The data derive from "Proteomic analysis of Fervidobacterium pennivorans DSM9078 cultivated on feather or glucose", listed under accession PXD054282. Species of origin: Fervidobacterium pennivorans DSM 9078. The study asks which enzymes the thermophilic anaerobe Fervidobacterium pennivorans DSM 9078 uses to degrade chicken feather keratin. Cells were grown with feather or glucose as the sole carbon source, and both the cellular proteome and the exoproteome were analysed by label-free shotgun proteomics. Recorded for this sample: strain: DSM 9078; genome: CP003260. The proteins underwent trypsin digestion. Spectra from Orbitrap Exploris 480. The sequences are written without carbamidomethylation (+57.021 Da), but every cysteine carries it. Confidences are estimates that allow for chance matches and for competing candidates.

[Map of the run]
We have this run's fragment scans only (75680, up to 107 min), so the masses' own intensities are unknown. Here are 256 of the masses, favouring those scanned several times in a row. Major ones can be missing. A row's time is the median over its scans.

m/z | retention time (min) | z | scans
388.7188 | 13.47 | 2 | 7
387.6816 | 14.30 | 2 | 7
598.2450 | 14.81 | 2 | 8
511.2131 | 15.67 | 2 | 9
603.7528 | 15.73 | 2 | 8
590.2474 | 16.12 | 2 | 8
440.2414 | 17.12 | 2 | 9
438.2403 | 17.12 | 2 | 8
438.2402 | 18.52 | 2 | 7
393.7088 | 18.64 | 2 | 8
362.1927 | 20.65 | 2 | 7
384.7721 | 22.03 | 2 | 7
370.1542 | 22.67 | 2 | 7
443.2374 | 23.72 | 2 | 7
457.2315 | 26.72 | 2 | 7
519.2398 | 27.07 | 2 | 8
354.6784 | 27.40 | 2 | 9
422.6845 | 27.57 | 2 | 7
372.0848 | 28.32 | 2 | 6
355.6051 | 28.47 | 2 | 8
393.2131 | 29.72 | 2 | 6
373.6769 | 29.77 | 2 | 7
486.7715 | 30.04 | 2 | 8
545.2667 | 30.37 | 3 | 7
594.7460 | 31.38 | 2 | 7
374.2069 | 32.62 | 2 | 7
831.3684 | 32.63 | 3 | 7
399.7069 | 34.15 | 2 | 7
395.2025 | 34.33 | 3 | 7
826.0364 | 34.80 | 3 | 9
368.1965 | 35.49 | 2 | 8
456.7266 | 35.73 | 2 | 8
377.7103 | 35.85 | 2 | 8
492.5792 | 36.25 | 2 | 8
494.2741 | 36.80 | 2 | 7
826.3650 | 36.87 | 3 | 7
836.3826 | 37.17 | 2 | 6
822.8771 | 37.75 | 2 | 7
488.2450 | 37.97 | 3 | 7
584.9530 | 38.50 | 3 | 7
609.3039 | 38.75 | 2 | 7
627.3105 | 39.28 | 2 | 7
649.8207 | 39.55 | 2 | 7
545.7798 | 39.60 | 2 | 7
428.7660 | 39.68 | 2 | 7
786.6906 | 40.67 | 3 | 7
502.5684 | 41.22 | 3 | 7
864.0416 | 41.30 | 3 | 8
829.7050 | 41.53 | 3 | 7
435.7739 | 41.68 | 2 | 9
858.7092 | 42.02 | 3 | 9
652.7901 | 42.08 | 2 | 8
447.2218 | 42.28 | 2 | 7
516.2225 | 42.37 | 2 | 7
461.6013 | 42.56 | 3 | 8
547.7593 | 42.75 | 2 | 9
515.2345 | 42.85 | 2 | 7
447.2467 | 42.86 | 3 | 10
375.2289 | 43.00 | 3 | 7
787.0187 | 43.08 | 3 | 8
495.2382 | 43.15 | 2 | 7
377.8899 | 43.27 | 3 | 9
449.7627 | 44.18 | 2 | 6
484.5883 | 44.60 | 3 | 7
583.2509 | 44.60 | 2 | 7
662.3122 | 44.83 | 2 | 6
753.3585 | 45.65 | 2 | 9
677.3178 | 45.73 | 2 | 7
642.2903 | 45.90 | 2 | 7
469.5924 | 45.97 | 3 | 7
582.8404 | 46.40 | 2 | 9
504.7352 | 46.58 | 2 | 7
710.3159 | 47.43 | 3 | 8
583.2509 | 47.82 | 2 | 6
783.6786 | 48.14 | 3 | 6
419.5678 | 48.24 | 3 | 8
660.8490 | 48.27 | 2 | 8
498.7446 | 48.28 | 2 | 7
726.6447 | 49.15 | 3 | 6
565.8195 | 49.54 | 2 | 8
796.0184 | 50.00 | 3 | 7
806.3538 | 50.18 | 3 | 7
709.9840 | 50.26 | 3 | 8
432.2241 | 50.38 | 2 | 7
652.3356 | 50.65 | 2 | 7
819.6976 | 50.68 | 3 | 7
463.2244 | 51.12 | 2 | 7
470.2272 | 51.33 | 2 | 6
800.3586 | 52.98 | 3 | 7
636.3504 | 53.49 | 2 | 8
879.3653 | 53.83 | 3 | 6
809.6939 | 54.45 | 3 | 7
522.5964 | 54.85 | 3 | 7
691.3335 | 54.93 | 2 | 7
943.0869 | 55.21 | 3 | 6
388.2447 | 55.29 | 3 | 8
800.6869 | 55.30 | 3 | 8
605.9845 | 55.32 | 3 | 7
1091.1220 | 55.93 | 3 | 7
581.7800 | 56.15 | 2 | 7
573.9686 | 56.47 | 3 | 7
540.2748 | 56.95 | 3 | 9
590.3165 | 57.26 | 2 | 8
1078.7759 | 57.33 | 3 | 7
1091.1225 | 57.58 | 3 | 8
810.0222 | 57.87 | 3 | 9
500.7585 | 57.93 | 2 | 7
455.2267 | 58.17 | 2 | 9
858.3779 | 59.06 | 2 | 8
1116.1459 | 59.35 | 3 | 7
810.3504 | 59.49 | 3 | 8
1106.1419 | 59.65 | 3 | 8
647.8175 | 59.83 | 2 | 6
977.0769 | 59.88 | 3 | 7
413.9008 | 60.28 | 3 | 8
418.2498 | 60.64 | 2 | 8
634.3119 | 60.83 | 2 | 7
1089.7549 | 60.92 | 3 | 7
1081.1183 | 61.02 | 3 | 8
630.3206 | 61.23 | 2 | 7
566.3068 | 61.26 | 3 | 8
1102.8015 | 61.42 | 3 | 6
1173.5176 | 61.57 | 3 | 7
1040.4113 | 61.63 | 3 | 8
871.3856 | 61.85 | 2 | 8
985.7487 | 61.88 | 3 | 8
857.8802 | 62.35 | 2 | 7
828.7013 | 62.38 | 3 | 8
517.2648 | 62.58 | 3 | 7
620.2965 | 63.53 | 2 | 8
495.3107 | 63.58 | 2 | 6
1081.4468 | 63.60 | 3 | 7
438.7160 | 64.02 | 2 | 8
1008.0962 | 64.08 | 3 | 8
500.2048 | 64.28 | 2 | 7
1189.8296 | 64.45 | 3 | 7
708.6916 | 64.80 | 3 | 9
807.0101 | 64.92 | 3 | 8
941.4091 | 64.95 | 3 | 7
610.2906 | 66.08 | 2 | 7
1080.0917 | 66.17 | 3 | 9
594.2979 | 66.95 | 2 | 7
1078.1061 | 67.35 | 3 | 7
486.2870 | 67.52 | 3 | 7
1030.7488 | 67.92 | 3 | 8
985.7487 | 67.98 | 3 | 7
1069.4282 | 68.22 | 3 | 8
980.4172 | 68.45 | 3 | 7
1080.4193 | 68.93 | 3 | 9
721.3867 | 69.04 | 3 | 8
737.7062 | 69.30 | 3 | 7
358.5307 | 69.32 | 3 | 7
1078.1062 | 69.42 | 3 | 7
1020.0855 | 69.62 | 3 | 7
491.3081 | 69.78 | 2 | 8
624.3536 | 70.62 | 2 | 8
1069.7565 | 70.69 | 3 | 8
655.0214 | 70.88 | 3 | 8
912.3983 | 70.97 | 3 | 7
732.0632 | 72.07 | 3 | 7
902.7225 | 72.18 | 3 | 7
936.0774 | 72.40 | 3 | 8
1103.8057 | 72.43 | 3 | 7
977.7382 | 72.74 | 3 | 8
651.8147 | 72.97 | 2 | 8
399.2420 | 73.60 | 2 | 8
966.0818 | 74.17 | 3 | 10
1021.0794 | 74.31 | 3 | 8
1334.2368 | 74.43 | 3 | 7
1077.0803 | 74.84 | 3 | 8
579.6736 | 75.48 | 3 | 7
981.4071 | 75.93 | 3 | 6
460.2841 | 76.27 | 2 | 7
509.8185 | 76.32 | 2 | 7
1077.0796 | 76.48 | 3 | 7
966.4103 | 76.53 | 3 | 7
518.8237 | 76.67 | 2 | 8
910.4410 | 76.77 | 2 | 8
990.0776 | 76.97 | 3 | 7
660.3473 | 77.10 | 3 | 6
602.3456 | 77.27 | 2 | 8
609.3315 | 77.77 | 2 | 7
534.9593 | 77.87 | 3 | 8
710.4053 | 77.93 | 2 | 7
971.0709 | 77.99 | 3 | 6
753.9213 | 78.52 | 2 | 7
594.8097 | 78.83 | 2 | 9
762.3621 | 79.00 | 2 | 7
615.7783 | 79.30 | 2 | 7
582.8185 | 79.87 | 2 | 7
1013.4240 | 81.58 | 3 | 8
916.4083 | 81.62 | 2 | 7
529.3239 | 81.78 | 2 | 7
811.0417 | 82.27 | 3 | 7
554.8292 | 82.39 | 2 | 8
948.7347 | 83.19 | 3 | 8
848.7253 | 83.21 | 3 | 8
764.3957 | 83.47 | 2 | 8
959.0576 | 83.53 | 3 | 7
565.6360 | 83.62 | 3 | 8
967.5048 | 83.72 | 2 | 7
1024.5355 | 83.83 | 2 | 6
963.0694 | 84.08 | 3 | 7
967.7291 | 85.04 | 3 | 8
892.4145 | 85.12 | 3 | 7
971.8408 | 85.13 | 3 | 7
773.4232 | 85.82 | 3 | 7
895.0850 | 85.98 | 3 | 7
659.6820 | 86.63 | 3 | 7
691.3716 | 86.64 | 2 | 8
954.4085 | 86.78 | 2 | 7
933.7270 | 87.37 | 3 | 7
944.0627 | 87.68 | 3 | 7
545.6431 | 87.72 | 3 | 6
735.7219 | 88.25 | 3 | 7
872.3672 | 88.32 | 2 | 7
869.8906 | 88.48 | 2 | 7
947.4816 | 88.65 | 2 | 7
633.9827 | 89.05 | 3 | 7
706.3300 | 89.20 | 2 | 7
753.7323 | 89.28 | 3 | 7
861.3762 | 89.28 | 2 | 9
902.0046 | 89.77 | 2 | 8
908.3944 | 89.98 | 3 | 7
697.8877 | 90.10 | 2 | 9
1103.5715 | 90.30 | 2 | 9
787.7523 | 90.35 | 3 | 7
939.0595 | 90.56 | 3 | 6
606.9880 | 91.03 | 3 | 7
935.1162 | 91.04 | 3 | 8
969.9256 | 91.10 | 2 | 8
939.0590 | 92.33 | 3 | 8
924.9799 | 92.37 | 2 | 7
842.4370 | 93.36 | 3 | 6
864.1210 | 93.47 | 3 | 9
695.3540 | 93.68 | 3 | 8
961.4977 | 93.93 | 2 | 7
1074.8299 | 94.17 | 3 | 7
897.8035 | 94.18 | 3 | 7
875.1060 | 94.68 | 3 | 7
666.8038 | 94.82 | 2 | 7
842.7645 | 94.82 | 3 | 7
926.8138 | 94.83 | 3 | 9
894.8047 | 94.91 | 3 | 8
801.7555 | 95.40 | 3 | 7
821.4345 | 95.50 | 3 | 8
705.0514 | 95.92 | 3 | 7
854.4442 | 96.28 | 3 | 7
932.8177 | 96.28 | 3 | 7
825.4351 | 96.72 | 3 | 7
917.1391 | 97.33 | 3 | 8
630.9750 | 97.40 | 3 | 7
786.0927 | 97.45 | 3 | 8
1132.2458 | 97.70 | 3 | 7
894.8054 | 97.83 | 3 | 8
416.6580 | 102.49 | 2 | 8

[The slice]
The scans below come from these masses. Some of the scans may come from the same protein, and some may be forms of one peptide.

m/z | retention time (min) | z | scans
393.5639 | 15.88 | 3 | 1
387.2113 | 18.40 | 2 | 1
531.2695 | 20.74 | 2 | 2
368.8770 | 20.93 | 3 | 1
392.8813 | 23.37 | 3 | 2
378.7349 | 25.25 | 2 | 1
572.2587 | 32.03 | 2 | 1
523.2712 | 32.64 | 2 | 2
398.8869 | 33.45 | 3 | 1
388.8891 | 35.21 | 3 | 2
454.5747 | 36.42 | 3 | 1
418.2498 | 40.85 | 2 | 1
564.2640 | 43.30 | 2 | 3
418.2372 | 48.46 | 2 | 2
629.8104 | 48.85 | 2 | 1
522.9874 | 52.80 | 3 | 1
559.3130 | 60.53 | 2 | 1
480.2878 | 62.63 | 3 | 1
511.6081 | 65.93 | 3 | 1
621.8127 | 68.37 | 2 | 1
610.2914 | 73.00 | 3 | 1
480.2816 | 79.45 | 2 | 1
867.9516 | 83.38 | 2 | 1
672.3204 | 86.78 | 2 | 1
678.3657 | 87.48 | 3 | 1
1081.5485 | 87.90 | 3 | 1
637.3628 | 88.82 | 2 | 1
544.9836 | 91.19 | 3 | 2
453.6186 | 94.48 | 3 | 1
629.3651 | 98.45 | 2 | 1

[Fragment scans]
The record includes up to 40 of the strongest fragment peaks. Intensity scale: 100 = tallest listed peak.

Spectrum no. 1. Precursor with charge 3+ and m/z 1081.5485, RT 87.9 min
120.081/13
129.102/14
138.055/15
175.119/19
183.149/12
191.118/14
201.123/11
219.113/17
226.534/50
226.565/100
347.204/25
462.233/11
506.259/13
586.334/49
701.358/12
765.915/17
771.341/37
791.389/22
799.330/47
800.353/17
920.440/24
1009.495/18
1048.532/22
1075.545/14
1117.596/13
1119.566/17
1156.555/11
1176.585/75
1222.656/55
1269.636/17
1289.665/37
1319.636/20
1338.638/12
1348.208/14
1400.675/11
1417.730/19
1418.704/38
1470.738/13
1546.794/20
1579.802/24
First choice: no peptide assigned

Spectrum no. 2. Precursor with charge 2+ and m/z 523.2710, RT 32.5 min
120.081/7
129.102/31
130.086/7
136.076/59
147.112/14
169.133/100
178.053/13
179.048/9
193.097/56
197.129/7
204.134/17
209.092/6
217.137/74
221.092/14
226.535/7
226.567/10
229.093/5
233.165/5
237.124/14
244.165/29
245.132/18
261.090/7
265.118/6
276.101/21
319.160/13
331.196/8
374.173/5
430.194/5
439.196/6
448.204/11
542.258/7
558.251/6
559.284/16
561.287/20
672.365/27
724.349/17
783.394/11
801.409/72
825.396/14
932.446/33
First choice: LMELNNSPK (confidence 0.99)
Marked peaks:
147.112 → y1
244.165 → y2
331.196 → y3
559.284 → y5
672.365 → y6
801.409 → y7
932.446 → y8
245.132 → b2
374.173 → b3
129.102 → y1-H2O
130.086 → y1-NH3
542.258 → y5-NH3
783.394 → y7-H2O
217.137 → a2
Probable co-eluting peptide: GYTYIEDGK/2 at m/z 523.25, with y2 204.134, b2 221.092, y3 319.160, y4 448.204, y5 561.287, y6 724.349, y7 825.396

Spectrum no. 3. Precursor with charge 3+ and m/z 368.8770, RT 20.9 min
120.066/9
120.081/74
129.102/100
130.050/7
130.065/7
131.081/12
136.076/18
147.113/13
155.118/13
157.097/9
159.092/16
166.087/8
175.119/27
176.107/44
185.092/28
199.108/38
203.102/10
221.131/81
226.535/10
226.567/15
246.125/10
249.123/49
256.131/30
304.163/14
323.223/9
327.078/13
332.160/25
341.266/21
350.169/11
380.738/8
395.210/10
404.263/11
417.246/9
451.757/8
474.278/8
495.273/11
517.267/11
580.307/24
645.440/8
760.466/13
First choice: ASWDKITKR (confidence 0.90)
Marked peaks:
175.119 → y1
404.263 → y3
645.440 → y5
323.223 → y5^2
760.466 → y6
380.738 → y6^2
131.081 → a2
159.092 → imm(W)

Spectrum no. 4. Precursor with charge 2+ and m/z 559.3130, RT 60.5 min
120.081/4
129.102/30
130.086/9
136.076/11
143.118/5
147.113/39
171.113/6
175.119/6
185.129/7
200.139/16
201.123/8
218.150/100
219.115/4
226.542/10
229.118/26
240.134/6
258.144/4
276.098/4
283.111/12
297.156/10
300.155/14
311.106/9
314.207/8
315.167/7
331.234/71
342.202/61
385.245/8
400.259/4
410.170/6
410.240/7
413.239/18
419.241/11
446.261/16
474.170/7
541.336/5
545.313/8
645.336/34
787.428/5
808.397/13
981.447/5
First choice: no confident match

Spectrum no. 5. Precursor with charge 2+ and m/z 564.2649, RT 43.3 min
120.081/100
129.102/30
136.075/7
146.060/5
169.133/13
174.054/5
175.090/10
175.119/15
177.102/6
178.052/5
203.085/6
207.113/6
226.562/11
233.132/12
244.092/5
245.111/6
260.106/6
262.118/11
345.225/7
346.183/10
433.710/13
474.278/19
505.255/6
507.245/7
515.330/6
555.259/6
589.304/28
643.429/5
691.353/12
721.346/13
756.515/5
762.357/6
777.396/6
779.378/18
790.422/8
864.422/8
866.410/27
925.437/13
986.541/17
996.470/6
First choice: MAGFSSSDGLR (confidence 0.90)
Marked peaks:
175.119 → y1
345.225 → y3
721.346 → y7
925.437 → y9
996.470 → y10
203.085 → b2
260.106 → b3
175.090 → a2
555.259 → precursor-H2O^2
120.081 → imm(F)

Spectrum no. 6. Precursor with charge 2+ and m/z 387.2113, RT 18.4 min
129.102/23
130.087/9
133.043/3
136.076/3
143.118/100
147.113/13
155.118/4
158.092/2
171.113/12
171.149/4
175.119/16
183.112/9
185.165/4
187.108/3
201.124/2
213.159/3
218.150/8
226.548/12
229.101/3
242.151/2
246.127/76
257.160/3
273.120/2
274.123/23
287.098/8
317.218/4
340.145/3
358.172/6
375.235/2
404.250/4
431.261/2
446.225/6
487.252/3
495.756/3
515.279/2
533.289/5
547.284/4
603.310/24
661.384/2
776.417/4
First choice: GIGDNVAK (confidence 0.99)
Marked peaks:
147.113 → y1
218.150 → y2
317.218 → y3
431.261 → y4
603.310 → y6
171.113 → b2
129.102 → y1-H2O
130.087 → y1-NH3
201.124 → y2-NH3
143.118 → a2
287.098 → internal GDN

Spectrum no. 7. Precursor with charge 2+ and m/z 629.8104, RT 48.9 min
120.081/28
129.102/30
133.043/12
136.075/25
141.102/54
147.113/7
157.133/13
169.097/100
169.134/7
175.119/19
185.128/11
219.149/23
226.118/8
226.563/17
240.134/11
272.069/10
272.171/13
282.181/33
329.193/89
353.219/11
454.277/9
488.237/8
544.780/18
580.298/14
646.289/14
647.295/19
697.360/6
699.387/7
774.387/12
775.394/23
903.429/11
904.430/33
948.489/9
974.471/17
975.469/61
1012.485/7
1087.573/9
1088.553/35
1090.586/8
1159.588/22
First choice: FVM(ox)DVNNIYK (confidence 0.60)
Marked peaks:
147.113 → y1
1012.485 → y8
129.102 → y1-H2O
219.149 → a2
120.081 → imm(F)
136.075 → imm(Y)

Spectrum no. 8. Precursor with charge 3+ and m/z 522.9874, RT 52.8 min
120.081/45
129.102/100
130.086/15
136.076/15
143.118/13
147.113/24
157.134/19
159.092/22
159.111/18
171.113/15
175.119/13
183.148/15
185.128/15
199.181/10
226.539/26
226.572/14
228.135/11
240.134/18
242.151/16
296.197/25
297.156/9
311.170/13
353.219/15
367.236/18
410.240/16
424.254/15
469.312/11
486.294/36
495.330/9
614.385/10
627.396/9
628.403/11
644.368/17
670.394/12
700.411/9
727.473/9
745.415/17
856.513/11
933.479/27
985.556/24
First choice: KVAGLIEEIKPLEK (confidence 0.99)
Marked peaks:
147.113 → y1
486.294 → y4
614.385 → y5
727.473 → y6
856.513 → y7
985.556 → y8
670.394 → y12^2
469.312 → b5
129.102 → y1-H2O
130.086 → y1-NH3
228.135 → internal VAG
242.151 → internal AGL

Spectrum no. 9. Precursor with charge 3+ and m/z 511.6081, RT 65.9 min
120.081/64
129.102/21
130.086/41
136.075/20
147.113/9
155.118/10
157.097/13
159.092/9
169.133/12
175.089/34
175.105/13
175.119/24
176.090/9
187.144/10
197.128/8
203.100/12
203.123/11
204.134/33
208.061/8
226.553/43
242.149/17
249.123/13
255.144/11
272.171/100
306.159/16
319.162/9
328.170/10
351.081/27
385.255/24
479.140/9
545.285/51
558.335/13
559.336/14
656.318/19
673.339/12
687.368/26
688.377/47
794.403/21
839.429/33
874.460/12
First choice: TTLQLHPFYIDGK (confidence 0.99)
Marked peaks:
147.113 → y1
204.134 → y2
319.162 → y3
839.429 → y7
545.285 → y9^2
203.100 → b2
129.102 → y1-H2O
130.086 → y1-NH3
175.105 → a2
120.081 → imm(F)
136.075 → imm(Y)

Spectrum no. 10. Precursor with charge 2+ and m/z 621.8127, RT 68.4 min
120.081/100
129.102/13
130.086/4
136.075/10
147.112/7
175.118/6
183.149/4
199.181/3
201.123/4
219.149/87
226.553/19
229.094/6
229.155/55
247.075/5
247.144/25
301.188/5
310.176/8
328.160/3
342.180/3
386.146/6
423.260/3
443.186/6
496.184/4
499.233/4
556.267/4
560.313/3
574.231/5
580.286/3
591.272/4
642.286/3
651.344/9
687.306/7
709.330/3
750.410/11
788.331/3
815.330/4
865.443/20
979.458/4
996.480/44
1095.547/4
First choice: FVMDVNNIYK (confidence 0.99)
Marked peaks:
147.112 → y1
310.176 → y2
423.260 → y3
651.344 → y5
750.410 → y6
865.443 → y7
996.480 → y8
1095.547 → y9
247.144 → b2
129.102 → y1-H2O
130.086 → y1-NH3
979.458 → y8-NH3
219.149 → a2
229.094 → internal NN
247.075 → internal MD
328.160 → internal VNN
443.186 → internal DVNN
120.081 → imm(F)
136.075 → imm(Y)

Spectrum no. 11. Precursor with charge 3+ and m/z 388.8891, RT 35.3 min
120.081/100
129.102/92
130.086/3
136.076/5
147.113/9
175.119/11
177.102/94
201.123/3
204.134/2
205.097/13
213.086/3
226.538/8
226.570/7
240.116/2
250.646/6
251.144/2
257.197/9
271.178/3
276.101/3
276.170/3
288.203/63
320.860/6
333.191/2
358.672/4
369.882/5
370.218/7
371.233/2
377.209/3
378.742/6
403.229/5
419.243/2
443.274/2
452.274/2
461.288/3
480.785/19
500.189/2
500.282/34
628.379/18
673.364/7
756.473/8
First choice: GFGFKKPDLR (confidence 0.99)
Marked peaks:
175.119 → y1
288.203 → y2
403.229 → y3
500.282 → y4
250.646 → y4^2
628.379 → y5
756.473 → y6
378.742 → y6^2
452.274 → y7^2
480.785 → y8^2
320.860 → y8^3
369.882 → y9^3
205.097 → b2
333.191 → b6^2
271.178 → y2-NH3
443.274 → y7-H2O^2
177.102 → a2
213.086 → internal PD
257.197 → internal KK
276.170 → internal FK
461.288 → internal GFKK
120.081 → imm(F)
370.218 → y9^3 M+1

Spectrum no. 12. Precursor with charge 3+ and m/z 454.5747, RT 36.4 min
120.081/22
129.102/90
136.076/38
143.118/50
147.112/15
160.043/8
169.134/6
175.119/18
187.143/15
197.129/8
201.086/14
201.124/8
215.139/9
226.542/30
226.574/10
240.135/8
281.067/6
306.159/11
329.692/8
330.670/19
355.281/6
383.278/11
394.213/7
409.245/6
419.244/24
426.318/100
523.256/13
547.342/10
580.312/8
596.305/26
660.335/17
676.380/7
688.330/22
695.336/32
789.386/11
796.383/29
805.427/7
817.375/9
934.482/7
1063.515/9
First choice: GLKEEEEKLMR (confidence 0.99)
Marked peaks:
175.119 → y1
306.159 → y2
419.244 → y3
547.342 → y4
676.380 → y5
805.427 → y6
934.482 → y7
1063.515 → y8
596.305 → y9^2
329.692 → y5-H2O^2
394.213 → y6-H2O^2
523.256 → y8-H2O^2
143.118 → a2

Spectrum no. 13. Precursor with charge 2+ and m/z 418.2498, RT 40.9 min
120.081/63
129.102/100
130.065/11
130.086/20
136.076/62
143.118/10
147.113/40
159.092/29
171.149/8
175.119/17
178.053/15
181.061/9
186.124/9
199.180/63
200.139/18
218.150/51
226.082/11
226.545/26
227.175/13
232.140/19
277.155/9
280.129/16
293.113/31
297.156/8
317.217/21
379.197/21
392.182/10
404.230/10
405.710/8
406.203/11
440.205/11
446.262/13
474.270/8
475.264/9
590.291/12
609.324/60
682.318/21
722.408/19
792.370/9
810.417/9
First choice: LLYEVAK (confidence 0.98)
Marked peaks:
147.113 → y1
218.150 → y2
317.217 → y3
446.262 → y4
609.324 → y5
722.408 → y6
227.175 → b2
129.102 → y1-H2O
130.086 → y1-NH3
200.139 → y2-H2O
199.180 → a2
392.182 → internal YEV
136.076 → imm(Y)

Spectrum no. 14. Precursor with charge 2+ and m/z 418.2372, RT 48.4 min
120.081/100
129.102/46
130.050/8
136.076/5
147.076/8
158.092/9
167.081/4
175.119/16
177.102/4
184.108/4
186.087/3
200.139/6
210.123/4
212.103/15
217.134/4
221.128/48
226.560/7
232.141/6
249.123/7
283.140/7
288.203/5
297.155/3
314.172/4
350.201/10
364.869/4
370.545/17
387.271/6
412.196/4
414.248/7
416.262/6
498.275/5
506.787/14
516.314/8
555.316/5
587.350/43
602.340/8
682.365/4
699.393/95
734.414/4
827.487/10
First choice: TFAELVR (confidence 0.99)
Marked peaks:
175.119 → y1
387.271 → y3
516.314 → y4
587.350 → y5
734.414 → y6
249.123 → b2
158.092 → y1-NH3
221.128 → a2
314.172 → internal AEL
120.081 → imm(F)

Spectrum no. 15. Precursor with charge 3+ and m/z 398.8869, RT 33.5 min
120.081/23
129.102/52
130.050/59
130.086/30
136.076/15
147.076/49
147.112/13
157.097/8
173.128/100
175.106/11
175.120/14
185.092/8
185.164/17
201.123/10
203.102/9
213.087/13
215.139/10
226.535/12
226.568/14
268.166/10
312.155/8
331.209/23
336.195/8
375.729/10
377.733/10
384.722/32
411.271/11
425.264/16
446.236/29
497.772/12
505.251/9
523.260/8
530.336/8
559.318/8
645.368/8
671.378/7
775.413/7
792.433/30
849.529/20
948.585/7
First choice: SITTFDRINK (confidence 0.99)
Marked peaks:
147.112 → y1
530.336 → y4
645.368 → y5
792.433 → y6
497.772 → y8^2
201.123 → b2
129.102 → y1-H2O
130.086 → y1-NH3
775.413 → y6-NH3
173.128 → a2
120.081 → imm(F)

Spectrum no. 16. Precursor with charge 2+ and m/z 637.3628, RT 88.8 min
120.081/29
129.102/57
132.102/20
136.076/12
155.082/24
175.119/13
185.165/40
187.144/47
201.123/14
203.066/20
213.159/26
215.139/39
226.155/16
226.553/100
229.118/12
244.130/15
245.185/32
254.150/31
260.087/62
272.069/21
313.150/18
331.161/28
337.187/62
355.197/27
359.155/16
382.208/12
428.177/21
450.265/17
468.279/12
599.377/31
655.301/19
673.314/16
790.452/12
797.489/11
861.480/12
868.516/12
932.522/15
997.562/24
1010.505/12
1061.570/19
First choice: VLEAALEM(ox)ILR (confidence 0.90)
Marked peaks:
175.119 → y1
790.452 → y6
861.480 → y7
932.522 → y8
1061.570 → y9
213.159 → b2
797.489 → y7-CH4SO
997.562 → y9-CH4SO
185.165 → a2

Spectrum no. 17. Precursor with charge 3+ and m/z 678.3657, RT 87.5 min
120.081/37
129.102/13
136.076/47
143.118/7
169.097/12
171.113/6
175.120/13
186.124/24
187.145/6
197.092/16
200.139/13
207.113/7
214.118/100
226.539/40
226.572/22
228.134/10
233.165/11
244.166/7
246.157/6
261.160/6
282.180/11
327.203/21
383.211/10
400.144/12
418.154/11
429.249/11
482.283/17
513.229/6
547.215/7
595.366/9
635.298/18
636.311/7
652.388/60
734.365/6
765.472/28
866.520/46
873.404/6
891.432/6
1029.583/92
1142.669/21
First choice: VNLFSDNTIYTLGIVHAR (confidence 0.99)
Marked peaks:
175.120 → y1
246.157 → y2
383.211 → y3
482.283 → y4
595.366 → y5
652.388 → y6
765.472 → y7
866.520 → y8
1029.583 → y9
1142.669 → y10
214.118 → b2
327.203 → b3
891.432 → b8
197.092 → b2-NH3
873.404 → b8-H2O
186.124 → a2
143.118 → internal LG-CO
171.113 → internal LG
200.139 → internal NL-CO
228.134 → internal NL
233.165 → internal LF-CO
261.160 → internal LF
418.154 → internal SDNT
120.081 → imm(F)
136.076 → imm(Y)

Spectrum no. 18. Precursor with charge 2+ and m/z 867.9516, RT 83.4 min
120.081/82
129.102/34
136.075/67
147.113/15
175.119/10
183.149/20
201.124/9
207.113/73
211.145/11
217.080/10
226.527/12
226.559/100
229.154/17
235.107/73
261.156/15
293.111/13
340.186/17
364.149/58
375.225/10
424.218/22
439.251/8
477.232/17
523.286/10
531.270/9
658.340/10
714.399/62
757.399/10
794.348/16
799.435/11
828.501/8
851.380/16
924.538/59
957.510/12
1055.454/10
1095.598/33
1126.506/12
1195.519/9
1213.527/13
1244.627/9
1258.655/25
First choice: AYELYGNPLPEIVEK (confidence 0.99)
Marked peaks:
147.113 → y1
375.225 → y3
714.399 → y6
924.538 → y8
1095.598 → y10
1258.655 → y11
235.107 → b2
364.149 → b3
477.232 → b4
129.102 → y1-H2O
207.113 → a2
183.149 → internal PL-CO
211.145 → internal PL
293.111 → internal YE
340.186 → internal LPE
439.251 → internal PEIV
136.075 → imm(Y)
Probable co-eluting peptide: KYQQMDGFGASFTDASAYLVYNK/3 at m/z 868.74, with y2 261.156, y3 424.218, y4 523.286, b6 794.348, y6 799.435, b9 1055.454, b11 1213.527

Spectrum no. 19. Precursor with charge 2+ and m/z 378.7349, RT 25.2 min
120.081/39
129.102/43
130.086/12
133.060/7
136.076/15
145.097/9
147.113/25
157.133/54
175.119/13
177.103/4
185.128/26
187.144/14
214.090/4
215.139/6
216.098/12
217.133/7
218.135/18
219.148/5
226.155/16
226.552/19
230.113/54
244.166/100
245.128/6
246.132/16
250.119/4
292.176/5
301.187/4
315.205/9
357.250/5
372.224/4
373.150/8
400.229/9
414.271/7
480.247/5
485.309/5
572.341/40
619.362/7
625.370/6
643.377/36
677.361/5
First choice: LASAGLPK (confidence 0.99)
Marked peaks:
147.113 → y1
244.166 → y2
357.250 → y3
414.271 → y4
485.309 → y5
572.341 → y6
643.377 → y7
185.128 → b2
129.102 → y1-H2O
130.086 → y1-NH3
226.155 → y2-H2O
625.370 → y7-H2O
157.133 → a2
216.098 → internal SAG
230.113 → internal ASA

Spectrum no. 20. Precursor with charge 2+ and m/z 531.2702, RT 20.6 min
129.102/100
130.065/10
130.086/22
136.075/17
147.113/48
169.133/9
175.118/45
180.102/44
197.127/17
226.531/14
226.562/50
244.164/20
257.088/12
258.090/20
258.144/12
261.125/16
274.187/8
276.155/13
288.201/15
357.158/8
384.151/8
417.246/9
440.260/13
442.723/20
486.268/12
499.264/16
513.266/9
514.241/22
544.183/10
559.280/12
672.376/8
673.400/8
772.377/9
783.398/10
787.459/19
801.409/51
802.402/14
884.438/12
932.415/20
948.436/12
Relative to scan 2, this peptide measures about 16.00 Da heavier. The peaks in common include that scan's y1, y2, y5, y6 and y7. Shifted by that mass: that scan's b2 to 261.125, y8 to 948.436.
First choice: LM(ox)ELNNSPK (confidence 0.99)
Marked peaks:
147.113 → y1
244.164 → y2
559.280 → y5
672.376 → y6
801.409 → y7
948.436 → y8
261.125 → b2
129.102 → y1-H2O
130.086 → y1-NH3
783.398 → y7-H2O
884.438 → y8-CH4SO
197.127 → b2-CH4SO
499.264 → precursor-CH4SO^2

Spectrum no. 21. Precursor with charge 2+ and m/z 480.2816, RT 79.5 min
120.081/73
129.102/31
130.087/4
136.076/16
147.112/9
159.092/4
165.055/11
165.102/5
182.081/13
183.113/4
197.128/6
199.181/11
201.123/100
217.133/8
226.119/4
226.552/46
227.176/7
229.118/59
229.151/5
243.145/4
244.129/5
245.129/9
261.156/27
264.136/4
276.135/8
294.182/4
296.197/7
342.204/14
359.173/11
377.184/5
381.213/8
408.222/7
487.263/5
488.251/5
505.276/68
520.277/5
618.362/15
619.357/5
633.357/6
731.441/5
First choice: DLLIPFNK (confidence 0.99)
Marked peaks:
147.112 → y1
261.156 → y2
408.222 → y3
505.276 → y4
618.362 → y5
731.441 → y6
229.118 → b2
342.204 → b3
129.102 → y1-H2O
130.087 → y1-NH3
243.145 → y2-H2O
244.129 → y2-NH3
487.263 → y4-H2O
488.251 → y4-NH3
201.123 → a2
199.181 → internal LL-CO
217.133 → internal PF-CO
227.176 → internal LL
245.129 → internal PF
359.173 → internal PFN
120.081 → imm(F)

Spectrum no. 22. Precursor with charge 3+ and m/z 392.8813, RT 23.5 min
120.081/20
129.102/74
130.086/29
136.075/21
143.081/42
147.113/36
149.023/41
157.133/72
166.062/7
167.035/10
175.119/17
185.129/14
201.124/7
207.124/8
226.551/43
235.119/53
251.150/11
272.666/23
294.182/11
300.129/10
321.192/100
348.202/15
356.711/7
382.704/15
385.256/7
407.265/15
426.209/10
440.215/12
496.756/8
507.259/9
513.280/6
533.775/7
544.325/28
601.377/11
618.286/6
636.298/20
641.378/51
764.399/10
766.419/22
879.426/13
First choice: unidentified

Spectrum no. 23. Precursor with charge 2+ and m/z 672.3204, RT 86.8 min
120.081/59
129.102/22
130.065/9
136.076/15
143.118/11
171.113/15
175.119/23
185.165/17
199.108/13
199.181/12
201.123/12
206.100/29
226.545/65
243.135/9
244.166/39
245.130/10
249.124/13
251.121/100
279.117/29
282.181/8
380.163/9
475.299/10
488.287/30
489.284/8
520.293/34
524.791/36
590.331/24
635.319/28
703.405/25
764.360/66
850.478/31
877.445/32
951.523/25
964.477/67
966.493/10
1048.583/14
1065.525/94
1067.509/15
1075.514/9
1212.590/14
First choice: MFTSIEDLMTR (confidence 0.99)
Marked peaks:
175.119 → y1
520.293 → y4
635.319 → y5
764.360 → y6
877.445 → y7
964.477 → y8
1065.525 → y9
1212.590 → y10
279.117 → b2
380.163 → b3
251.121 → a2
201.123 → internal SI
243.135 → internal IE
245.130 → internal LM
249.124 → internal FT
120.081 → imm(F)

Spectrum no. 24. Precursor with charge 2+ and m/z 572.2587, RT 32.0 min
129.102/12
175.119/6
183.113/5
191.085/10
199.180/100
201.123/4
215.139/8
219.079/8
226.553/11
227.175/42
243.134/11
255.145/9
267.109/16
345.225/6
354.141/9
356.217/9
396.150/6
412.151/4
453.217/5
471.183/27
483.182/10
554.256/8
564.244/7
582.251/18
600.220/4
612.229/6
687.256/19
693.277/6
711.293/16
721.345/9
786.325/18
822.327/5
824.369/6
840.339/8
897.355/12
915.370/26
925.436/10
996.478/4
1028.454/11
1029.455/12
Relative to scan 5, this peptide measures about 15.99 Da heavier. The peaks in common include scan 5's y1, y3, y7, y9 and y10. Moved by the same mass: that scan's b2 to 219.079.
First choice: M(ox)AGFSSSDGLR (confidence 0.90)
Marked peaks:
175.119 → y1
345.225 → y3
721.345 → y7
925.436 → y9
996.478 → y10
219.079 → b2
191.085 → a2

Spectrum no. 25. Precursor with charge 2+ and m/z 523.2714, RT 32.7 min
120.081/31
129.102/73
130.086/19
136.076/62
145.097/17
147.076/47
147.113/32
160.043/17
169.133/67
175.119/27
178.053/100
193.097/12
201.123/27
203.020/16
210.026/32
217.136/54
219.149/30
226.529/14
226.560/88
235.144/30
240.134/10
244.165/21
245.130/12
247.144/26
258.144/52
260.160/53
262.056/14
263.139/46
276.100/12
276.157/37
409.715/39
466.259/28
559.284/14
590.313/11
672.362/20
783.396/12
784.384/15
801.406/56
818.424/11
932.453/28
Same precursor as scan 2 and at about the same time. Shared peaks include that scan's b2, y1, y2, y5, y6, y7 and y8.
First choice: LMELNNSPK (confidence 0.99)
Marked peaks:
147.113 → y1
244.165 → y2
559.284 → y5
672.362 → y6
801.406 → y7
932.453 → y8
245.130 → b2
129.102 → y1-H2O
130.086 → y1-NH3
783.396 → y7-H2O
784.384 → y7-NH3
217.136 → a2

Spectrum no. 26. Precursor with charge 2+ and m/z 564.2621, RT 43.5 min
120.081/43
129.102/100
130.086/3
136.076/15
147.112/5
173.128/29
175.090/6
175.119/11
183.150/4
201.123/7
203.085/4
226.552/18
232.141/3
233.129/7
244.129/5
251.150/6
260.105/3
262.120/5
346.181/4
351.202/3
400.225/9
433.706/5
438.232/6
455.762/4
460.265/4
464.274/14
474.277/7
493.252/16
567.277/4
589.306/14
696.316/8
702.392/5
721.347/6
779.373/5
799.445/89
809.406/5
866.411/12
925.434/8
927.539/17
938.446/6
Same precursor as scan 5 and at about the same time. Shared peaks include that scan's b2, b3, y1, y7 and y9.
First choice: MAGFSSSDGLR (confidence 0.90)
Marked peaks:
175.119 → y1
721.347 → y7
925.434 → y9
203.085 → b2
260.105 → b3
175.090 → a2
120.081 → imm(F)
Probable co-eluting peptide: LHNQPYEIEESGFK/3 at m/z 564.27, with y1 147.112, b2 251.150, y3 351.202, y4 438.232, b4 493.252, y5 567.277, y6 696.316, y7 809.406, y8 938.446

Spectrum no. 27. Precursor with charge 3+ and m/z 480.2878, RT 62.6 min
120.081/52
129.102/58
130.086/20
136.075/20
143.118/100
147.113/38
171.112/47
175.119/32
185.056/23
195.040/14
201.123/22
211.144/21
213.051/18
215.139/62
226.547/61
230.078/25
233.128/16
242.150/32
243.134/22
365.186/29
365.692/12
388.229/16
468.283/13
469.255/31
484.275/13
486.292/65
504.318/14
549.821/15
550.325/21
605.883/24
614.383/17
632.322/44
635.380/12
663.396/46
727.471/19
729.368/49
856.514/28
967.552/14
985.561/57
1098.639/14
Compared with scan 8, this peptide measures about 128.10 Da lighter. Shared peaks include scan 8's y1, y4, y5, y6, y7 and y8.
First choice: VAGLIEEIKPLEK (confidence 0.99)
Marked peaks:
147.113 → y1
486.292 → y4
614.383 → y5
727.471 → y6
856.514 → y7
985.561 → y8
1098.639 → y9
549.821 → y9^2
171.112 → b2
129.102 → y1-H2O
130.086 → y1-NH3
468.283 → y4-H2O
967.552 → y8-H2O
484.275 → y8-H2O^2
143.118 → a2
242.150 → internal AGL

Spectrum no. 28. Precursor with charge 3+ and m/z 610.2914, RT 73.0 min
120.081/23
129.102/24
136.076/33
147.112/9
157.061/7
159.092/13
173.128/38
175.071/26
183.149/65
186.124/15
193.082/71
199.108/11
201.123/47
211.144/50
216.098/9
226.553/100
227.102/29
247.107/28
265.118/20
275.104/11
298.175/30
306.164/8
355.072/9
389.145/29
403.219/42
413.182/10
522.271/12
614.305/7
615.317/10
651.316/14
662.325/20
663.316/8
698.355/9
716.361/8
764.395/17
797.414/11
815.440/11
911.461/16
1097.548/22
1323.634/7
First choice: EYNVPEWFIESCKK (confidence 0.99)
Marked peaks:
147.112 → y1
522.271 → y4
651.316 → y5
764.395 → y6
911.461 → y7
1097.548 → y8
1323.634 → y10
662.325 → y10^2
129.102 → y1-H2O
275.104 → b2-H2O
389.145 → b3-H2O
265.118 → a2
413.182 → internal PEW
120.081 → imm(F)
136.076 → imm(Y)
159.092 → imm(W)

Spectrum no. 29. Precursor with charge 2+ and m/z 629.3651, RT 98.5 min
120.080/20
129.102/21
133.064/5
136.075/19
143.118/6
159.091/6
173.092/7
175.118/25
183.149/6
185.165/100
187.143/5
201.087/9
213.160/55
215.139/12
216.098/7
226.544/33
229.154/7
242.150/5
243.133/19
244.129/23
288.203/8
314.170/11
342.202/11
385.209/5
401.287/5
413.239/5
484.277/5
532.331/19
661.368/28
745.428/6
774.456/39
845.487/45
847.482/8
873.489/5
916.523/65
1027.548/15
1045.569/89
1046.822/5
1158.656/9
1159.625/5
Against scan 16, this peptide measures about 16.00 Da lighter. Recurring here: that scan's b2 and y1. Moved by the same mass: that scan's y6 to 774.456, y7 to 845.487, y8 to 916.523, y9 to 1045.569.
First choice: VLEAALEMILR (confidence 0.99)
Marked peaks:
175.118 → y1
288.203 → y2
401.287 → y3
532.331 → y4
661.368 → y5
774.456 → y6
845.487 → y7
916.523 → y8
1045.569 → y9
1158.656 → y10
213.160 → b2
342.202 → b3
413.239 → b4
484.277 → b5
1027.548 → y9-H2O
185.165 → a2
173.092 → internal EA-CO
201.087 → internal EA
215.139 → internal LE-CO
243.133 → internal LE
314.170 → internal LEA
385.209 → internal LEAA

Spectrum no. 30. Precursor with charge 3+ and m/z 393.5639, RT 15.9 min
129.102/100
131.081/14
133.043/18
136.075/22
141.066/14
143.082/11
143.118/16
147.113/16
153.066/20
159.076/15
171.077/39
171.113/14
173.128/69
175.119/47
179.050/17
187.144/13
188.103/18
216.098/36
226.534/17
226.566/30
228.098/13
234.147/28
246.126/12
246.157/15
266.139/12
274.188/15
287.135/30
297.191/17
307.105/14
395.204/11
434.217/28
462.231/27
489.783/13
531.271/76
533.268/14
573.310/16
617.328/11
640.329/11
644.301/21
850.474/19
First choice: SIKPIYKDSK (confidence 0.99)
Marked peaks:
147.113 → y1
234.147 → y2
640.329 → y5
850.474 → y7
489.783 → y8^2
129.102 → y1-H2O
173.128 → a2
136.075 → imm(Y)

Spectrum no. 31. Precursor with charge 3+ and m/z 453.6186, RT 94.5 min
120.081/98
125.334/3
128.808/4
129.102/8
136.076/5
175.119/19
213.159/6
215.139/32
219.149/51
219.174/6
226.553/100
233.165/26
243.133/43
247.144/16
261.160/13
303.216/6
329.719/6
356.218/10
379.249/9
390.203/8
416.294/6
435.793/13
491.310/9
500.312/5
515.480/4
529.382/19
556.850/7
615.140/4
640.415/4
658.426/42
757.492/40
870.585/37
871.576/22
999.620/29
First choice: VFLELVELLKR (confidence 0.99)
Marked peaks:
175.119 → y1
303.216 → y2
416.294 → y3
529.382 → y4
658.426 → y5
329.719 → y5^2
757.492 → y6
379.249 → y6^2
870.585 → y7
435.793 → y7^2
999.620 → y8
500.312 → y8^2
556.850 → y9^2
247.144 → b2
640.415 → y5-H2O
491.310 → y8-H2O^2
219.149 → a2
213.159 → internal LV
215.139 → internal LE-CO
233.165 → internal FL-CO
243.133 → internal LE
261.160 → internal FL
356.218 → internal LEL
390.203 → internal FLE
120.081 → imm(F)

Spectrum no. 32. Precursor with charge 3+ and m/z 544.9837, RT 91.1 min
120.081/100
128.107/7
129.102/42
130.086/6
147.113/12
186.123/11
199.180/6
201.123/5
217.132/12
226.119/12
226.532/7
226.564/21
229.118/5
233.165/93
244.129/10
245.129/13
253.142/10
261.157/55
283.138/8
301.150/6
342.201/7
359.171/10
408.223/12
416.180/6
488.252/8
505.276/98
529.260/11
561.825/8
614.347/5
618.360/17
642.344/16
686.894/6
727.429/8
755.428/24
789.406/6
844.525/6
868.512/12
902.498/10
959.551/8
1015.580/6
Compared with scan 21, this peptide measures about 673.38 Da heavier. Recurring here: that scan's y1, y3, y4 and y5. Shifted by that mass: that scan's b2 to 902.498 (b8 here), b3 to 1015.580 (b9 here).
First choice: FIIDGKDLLIPFNK (confidence 0.99)
Marked peaks:
147.113 → y1
408.223 → y3
505.276 → y4
253.142 → y4^2
618.360 → y5
844.525 → y7
959.551 → y8
261.157 → b2
789.406 → b7
902.498 → b8
1015.580 → b9
686.894 → b12^2
129.102 → y1-H2O
130.086 → y1-NH3
244.129 → y2-NH3
488.252 → y4-NH3
233.165 → a2
186.123 → internal GK
201.123 → internal ID-CO
217.132 → internal PF-CO
229.118 → internal ID
245.129 → internal PF
301.150 → internal DGK
342.201 → internal IID
359.171 → internal PFN
416.180 → internal DGKD
120.081 → imm(F)

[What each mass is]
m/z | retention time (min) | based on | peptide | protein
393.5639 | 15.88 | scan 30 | SIKPIYKDSK | Glutamine amidotransferase (H9UB19)
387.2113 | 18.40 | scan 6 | GIGDNVAK | polC
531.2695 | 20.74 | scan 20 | LM(ox)ELNNSPK | polC
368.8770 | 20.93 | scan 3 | ASWDKITKR | DUF3242 domain-containing protein (H9UE66)
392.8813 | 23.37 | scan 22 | no label | -
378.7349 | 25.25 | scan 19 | LASAGLPK | Glutamine amidotransferase (H9UB19)
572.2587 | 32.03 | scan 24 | M(ox)AGFSSSDGLR | Glutamine amidotransferase (H9UB19)
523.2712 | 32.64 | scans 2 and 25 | LMELNNSPK | polC
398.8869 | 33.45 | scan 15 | SITTFDRINK | polC
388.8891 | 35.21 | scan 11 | GFGFKKPDLR | polC
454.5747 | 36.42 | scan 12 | GLKEEEEKLMR | polC
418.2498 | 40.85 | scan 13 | LLYEVAK | polC
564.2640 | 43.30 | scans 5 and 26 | MAGFSSSDGLR | Glutamine amidotransferase (H9UB19)
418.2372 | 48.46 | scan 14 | TFAELVR | polC
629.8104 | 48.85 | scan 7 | FVM(ox)DVNNIYK (uncertain) | DUF3242 domain-containing protein (H9UE66), if the peptide is right
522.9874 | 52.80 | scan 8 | KVAGLIEEIKPLEK | polC
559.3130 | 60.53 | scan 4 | no label | -
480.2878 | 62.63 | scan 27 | VAGLIEEIKPLEK | polC
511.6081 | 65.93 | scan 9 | TTLQLHPFYIDGK | Glutamine amidotransferase (H9UB19)
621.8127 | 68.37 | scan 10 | FVMDVNNIYK | DUF3242 domain-containing protein (H9UE66)
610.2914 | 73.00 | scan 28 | EYNVPEWFIESCKK | polC
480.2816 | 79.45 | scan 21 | DLLIPFNK | polC
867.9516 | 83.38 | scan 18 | AYELYGNPLPEIVEK | polC
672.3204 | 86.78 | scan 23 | MFTSIEDLMTR | polC
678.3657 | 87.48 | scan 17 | VNLFSDNTIYTLGIVHAR | Glutamine amidotransferase (H9UB19)
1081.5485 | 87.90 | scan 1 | no label | -
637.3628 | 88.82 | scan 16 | VLEAALEM(ox)ILR | polC
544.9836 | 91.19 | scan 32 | FIIDGKDLLIPFNK | polC
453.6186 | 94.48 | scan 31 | VFLELVELLKR | polC
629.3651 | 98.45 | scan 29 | VLEAALEMILR | polC

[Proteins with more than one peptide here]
- Scans 2, 6, 8, 11, 12, 13, 14, 15, 16, 18, 20, 21, 23, 25, 27, 28, 29, 31 and 32: 16 peptides of DNA polymerase III PolC-type (polC, H9UEM6). These scans cover residues 542-552, 554-563, 678-684, 756-769, 791-805, 1126-1132, 1194-1218, 1277-1285, 1296-1316, 1323-1336, 1339-1346 and 1356-1366 of its 1395 residues.
- Scans 3 and 10: 2 peptides of DUF3242 domain-containing protein (Ferpe_1756, H9UE66). These scans cover residues 95-103 and 152-161 of its 167 residues. Scan 7 may belong here too.
- Scans 5, 9, 17, 19, 24, 26 and 30: 5 peptides of Glutamine amidotransferase (Ferpe_0581, H9UB19). These scans cover residues 4-14 and 53-101 of its 227 residues.